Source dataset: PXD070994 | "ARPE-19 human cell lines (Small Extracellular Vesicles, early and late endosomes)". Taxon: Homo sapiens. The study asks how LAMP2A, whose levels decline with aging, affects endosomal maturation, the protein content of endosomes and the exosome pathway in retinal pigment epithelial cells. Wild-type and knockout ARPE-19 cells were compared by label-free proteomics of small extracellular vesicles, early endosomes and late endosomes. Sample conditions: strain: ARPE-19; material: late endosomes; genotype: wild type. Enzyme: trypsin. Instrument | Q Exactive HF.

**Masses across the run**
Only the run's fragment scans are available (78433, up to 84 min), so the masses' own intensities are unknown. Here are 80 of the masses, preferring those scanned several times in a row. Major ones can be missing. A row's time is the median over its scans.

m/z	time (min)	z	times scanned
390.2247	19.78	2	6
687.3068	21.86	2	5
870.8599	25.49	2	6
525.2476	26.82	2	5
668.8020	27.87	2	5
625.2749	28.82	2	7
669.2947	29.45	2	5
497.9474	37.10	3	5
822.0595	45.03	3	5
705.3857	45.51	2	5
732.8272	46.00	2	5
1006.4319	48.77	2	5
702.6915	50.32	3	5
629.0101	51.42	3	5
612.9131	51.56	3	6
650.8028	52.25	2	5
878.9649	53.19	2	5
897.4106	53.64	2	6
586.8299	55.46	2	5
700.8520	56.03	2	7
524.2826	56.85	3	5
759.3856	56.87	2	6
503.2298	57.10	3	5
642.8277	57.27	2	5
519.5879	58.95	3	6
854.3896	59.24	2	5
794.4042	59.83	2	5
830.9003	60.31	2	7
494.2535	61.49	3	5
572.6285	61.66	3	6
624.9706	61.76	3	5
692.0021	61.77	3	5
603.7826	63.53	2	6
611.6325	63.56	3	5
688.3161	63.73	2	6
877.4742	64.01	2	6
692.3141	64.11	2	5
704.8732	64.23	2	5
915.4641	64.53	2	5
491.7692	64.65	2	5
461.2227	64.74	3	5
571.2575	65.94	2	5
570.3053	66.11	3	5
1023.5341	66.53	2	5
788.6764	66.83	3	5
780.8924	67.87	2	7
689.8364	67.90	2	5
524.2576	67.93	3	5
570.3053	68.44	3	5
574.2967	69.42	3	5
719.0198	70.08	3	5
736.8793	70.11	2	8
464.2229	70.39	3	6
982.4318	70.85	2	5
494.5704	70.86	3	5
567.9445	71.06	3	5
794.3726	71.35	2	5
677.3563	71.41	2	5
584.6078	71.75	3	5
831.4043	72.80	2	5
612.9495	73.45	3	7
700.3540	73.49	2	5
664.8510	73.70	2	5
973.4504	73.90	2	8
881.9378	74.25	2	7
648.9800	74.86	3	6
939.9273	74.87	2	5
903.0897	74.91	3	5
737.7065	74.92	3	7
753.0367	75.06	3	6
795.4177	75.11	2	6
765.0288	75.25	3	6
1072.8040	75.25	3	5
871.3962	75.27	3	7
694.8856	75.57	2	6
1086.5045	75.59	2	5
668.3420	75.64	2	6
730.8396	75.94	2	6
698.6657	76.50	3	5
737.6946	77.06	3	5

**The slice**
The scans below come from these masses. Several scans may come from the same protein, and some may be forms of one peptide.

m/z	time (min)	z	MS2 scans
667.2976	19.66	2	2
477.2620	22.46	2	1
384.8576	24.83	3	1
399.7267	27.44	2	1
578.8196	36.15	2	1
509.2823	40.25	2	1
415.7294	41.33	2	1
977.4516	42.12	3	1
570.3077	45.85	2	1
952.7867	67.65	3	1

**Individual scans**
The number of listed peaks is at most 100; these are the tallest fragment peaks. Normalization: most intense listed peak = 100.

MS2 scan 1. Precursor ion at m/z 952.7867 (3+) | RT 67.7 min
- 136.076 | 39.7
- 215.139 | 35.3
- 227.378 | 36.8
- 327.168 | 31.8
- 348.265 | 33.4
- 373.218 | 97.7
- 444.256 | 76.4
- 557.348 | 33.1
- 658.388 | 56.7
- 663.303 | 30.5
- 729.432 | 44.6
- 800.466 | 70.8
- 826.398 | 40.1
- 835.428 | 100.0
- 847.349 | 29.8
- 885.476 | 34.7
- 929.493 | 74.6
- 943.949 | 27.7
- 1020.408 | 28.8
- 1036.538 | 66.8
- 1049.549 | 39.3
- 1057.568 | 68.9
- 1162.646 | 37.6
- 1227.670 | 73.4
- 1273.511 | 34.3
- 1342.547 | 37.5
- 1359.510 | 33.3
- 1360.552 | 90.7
Proposed peptide: ELDDDERDVDASPTAGLQEAATLAPTR
Match probability: 90%
Protein: Piezo-type mechanosensitive ion channel component 1 (PIEZO1, Q92508)
Peak annotations: 215.139 a2; 327.168 internal PTAG; 373.218 y3; 444.256 y4; 557.348 y5; 658.388 y6; 729.432 y7; 800.466 y8; 929.493 y9; 1057.568 y10; 1227.670 y12; 1273.511 b11; 1342.547 b12-H2O; 1360.552 b12

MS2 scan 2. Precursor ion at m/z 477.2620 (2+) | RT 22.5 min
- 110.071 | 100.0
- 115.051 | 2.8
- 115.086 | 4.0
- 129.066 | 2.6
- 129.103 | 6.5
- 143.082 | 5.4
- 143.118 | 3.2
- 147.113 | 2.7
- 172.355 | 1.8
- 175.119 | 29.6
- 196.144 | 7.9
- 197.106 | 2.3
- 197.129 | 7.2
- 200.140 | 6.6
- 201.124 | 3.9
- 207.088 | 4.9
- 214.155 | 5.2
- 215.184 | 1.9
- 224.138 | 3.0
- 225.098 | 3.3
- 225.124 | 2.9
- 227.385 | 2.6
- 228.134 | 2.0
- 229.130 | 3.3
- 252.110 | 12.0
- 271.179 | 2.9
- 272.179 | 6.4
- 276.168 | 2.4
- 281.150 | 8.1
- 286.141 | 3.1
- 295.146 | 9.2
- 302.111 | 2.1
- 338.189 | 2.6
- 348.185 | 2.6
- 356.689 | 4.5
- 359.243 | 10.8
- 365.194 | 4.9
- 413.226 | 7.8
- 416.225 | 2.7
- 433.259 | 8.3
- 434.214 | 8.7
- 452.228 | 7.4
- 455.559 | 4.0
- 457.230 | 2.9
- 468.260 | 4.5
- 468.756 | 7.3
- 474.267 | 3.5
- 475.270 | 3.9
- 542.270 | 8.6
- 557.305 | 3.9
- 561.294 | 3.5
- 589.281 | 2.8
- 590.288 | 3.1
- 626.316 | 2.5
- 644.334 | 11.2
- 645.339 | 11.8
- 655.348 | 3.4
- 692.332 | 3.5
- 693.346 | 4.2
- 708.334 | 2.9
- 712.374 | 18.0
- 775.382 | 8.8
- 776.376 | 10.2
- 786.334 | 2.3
Proposed peptide: QLGLEHTR
Match probability: 99%
Protein: Piezo-type mechanosensitive ion channel component 1 (PIEZO1, Q92508)
Peak annotations: 110.071 imm(H); 175.119 y1; 214.155 a2; 224.138 b2-H2O; 225.124 b2-NH3; 271.179 a3; 276.168 y2; 356.689 y6++; 413.226 y3; 468.260 parent-H2O++; 468.756 parent-NH3++; 542.270 y4; 655.348 y5; 712.374 y6

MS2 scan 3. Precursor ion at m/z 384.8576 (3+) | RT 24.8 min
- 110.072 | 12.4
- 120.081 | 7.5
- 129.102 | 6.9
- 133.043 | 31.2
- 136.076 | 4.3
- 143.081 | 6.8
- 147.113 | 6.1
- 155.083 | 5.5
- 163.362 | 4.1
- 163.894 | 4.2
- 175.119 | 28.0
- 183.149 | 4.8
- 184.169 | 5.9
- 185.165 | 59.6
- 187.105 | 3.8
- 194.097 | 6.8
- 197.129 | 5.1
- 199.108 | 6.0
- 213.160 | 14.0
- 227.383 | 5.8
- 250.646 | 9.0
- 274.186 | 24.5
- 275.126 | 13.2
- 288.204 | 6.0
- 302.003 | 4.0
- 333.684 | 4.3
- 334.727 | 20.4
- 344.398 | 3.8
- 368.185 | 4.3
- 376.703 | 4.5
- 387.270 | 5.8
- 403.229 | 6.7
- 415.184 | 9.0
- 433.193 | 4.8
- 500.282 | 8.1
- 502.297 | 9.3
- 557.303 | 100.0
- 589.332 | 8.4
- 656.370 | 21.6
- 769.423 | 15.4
Proposed peptide: HHGTMSDVLR
Match probability: 99%
Protein: Piezo-type mechanosensitive ion channel component 1 (PIEZO1, Q92508)
Peak annotations: 110.072 imm(H); 175.119 y1; 275.126 b2; 288.204 y2; 387.270 y3; 415.184 b4-H2O; 433.193 b4; 502.297 y4; 589.332 y5
Apparently also in the isolation window: LVGPEVR [z=2] - 213.160 b2; 274.186 y2; 403.229 y3; 500.282 y4; 557.303 y5; 656.370 y6

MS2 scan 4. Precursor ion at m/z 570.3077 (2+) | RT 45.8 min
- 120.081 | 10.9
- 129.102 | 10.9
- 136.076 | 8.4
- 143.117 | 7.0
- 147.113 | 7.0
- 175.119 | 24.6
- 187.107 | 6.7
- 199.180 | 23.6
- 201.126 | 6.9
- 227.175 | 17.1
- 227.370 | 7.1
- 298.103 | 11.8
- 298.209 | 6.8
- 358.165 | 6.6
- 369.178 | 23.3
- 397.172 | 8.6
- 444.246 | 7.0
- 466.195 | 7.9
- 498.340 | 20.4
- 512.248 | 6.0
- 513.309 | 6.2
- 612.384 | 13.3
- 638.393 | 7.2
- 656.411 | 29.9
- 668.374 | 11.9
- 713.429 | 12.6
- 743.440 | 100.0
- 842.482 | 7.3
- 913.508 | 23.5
Proposed peptide: [Gln->pyro-Glu]-QDAVSGTPLLR
Match probability: 99%
Protein: Piezo-type mechanosensitive ion channel component 1 (PIEZO1, Q92508)
Peak annotations: 175.119 y1; 187.107 internal VS; 199.180 internal LL-CO; 227.175 internal LL; 298.103 b3; 369.178 a4; 397.172 b4; 466.195 b5-H2O; 498.340 y4; 638.393 y6-H2O; 656.411 y6; 743.440 y7

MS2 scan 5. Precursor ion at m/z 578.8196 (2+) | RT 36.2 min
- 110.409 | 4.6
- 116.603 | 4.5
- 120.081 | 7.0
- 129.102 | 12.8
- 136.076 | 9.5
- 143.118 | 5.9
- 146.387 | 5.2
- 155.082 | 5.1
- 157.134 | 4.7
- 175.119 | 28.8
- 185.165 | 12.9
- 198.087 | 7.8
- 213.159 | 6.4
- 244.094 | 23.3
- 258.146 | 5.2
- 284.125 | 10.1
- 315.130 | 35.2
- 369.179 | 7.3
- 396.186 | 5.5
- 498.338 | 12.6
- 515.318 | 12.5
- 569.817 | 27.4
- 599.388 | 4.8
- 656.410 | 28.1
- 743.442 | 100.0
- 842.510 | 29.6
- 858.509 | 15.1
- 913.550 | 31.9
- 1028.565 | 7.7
Against scan 4, this peptide measures about 17.02 Da heavier. Recurring here: scan 4's y1, y4, y6 and y7. Shifted by that mass: that scan's b3 to 315.130.
Proposed peptide: QDAVSGTPLLR
Match probability: 99%
Protein: Piezo-type mechanosensitive ion channel component 1 (PIEZO1, Q92508)
Peak annotations: 175.119 y1; 244.094 b2; 258.146 internal AVS; 315.130 b3; 396.186 b4-H2O; 498.338 y4; 569.817 parent-H2O++; 599.388 y5; 656.410 y6; 743.442 y7; 842.510 y8; 913.550 y9; 1028.565 y10

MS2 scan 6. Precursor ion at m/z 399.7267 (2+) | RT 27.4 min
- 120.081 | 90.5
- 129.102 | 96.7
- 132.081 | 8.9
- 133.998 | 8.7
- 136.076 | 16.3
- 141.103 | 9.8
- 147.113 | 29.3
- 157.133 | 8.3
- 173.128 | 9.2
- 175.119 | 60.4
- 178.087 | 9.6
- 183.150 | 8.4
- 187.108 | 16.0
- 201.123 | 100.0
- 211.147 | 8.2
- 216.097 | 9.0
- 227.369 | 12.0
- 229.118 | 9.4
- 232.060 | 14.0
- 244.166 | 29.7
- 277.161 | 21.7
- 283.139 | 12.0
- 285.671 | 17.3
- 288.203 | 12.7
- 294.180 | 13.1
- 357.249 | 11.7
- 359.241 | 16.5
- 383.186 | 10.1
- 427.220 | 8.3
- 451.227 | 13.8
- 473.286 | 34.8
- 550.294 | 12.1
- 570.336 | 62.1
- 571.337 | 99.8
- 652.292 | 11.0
Proposed peptide: DIPNAIR
Match probability: 98%
Protein: Piezo-type mechanosensitive ion channel component 1 (PIEZO1, Q92508)
Peak annotations: 175.119 y1; 201.123 a2; 229.118 b2; 277.161 y5-NH3++; 283.139 internal PNA; 285.671 y5++; 288.203 y2; 359.241 y3; 473.286 y4; 570.336 y5

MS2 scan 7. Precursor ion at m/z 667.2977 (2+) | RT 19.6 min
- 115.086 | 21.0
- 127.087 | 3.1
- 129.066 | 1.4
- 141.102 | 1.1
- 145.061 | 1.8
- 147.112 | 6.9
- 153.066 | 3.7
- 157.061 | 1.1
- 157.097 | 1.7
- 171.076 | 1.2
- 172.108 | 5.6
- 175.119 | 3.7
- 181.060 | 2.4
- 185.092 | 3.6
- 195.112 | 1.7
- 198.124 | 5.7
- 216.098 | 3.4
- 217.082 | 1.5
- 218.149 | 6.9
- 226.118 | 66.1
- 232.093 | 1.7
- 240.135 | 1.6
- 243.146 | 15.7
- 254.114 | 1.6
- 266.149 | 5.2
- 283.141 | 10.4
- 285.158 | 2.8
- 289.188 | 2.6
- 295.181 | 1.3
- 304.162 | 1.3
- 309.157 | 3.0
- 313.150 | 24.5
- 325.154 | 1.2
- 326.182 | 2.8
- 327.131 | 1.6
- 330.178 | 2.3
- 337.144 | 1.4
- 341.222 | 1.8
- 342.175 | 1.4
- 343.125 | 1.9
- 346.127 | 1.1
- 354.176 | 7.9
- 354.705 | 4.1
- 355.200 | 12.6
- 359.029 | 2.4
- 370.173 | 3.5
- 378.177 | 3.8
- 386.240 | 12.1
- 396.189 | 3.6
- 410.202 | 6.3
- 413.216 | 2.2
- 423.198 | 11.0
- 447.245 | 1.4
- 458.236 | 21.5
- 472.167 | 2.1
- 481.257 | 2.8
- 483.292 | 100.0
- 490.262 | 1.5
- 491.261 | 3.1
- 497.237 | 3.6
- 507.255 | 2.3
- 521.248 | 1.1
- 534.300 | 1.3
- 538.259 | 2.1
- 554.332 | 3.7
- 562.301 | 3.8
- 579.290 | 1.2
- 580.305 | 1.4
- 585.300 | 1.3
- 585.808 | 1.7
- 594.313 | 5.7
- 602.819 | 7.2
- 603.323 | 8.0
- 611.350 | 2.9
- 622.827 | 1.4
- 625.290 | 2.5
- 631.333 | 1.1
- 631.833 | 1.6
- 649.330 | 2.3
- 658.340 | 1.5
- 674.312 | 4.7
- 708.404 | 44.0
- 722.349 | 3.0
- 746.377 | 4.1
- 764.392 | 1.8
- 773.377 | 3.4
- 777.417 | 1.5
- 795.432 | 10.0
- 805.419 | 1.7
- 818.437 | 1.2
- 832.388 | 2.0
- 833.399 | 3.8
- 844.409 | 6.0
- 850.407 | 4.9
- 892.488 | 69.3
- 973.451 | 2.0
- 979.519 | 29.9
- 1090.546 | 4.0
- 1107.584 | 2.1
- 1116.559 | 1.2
Proposed peptide: SGSEEAVTDPGER
Match probability: 90%
Protein: Piezo-type mechanosensitive ion channel component 1 (PIEZO1, Q92508)
Peak annotations: 145.061 b2; 175.119 y1; 232.093 b3; 304.162 y2; 343.125 b4-H2O; 458.236 y4; 472.167 b5-H2O; 674.312 y6; 773.377 y7; 844.409 y8; 973.451 y9

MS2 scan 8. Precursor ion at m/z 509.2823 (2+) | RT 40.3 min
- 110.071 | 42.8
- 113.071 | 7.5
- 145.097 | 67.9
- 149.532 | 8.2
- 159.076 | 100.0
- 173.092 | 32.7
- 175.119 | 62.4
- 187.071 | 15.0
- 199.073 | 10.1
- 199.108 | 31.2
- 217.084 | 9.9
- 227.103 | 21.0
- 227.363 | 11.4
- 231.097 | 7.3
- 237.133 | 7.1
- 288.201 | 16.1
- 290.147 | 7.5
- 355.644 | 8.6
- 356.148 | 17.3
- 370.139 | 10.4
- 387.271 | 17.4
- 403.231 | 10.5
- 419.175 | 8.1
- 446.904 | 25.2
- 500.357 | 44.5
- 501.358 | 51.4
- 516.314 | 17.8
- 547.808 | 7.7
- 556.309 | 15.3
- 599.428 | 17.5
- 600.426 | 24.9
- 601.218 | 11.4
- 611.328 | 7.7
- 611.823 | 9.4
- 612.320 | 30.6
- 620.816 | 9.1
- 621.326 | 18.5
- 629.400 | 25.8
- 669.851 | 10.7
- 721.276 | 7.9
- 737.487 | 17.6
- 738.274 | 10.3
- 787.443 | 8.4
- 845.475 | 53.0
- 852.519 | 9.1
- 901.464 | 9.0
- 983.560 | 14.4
Proposed peptide: TASELLLDR
Match probability: 99%
Protein: Piezo-type mechanosensitive ion channel component 1 (PIEZO1, Q92508)
Peak annotations: 145.097 a2; 173.092 b2; 175.119 y1; 290.147 y2; 403.231 y3; 516.314 y4; 629.400 y5; 845.475 y7

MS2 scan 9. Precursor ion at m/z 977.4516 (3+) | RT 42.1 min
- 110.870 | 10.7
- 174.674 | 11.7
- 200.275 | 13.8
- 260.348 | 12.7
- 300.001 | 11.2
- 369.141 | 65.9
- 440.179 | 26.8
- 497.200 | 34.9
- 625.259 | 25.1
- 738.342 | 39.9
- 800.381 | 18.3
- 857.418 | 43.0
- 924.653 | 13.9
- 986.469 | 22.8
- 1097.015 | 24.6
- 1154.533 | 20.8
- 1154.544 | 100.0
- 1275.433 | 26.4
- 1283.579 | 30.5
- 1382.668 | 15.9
Proposed peptide: [Gln->pyro-Glu]-QEQAGQLPTGGGPSQEVEPAEGPEEAAAGR
Match probability: 90%
Protein: Piezo-type mechanosensitive ion channel component 1 (PIEZO1, Q92508)
Peak annotations: 369.141 b3; 440.179 b4; 497.200 b5; 625.259 b6; 738.342 b7; 800.381 y8; 857.418 y9; 986.469 y10; 1097.015 y23++; 1154.544 y12; 1283.579 y13; 1382.668 y14

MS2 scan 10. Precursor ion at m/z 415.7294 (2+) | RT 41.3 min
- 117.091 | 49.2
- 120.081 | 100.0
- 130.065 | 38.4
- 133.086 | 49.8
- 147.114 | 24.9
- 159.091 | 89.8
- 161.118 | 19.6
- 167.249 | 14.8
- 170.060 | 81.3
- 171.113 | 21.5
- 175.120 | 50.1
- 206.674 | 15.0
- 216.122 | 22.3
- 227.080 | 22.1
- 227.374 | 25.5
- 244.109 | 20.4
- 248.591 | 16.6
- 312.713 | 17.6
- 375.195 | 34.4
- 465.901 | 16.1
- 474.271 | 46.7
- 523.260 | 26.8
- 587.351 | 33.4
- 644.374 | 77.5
Proposed peptide: WGLVAER
Match probability: 99%
Protein: Piezo-type mechanosensitive ion channel component 1 (PIEZO1, Q92508)
Peak annotations: 159.091 imm(W); 175.120 y1; 244.109 b2; 375.195 y3; 474.271 y4; 587.351 y5; 644.374 y6

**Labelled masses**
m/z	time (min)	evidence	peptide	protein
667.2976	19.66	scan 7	SGSEEAVTDPGER	PIEZO1
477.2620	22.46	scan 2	QLGLEHTR	PIEZO1
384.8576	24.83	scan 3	HHGTMSDVLR	PIEZO1
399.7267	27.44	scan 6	DIPNAIR	PIEZO1
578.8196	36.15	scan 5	QDAVSGTPLLR	PIEZO1
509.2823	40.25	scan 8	TASELLLDR	PIEZO1
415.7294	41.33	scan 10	WGLVAER	PIEZO1
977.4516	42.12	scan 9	[Gln->pyro-Glu]-QEQAGQLPTGGGPSQEVEPAEGPEEAAAGR	PIEZO1
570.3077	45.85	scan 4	[Gln->pyro-Glu]-QDAVSGTPLLR	PIEZO1
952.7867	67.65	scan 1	ELDDDERDVDASPTAGLQEAATLAPTR	PIEZO1

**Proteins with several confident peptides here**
- Scans 1, 2, 3, 4, 5, 6, 7, 8, 9 and 10: 9 peptides of Piezo-type mechanosensitive ion channel component 1 (PIEZO1, Q92508). These scans cover residues 114-120, 154-180, 503-510, 728-738, 781-787, 1471-1500, 1535-1544, 1619-1631 and 1644-1652 of its 2521 residues.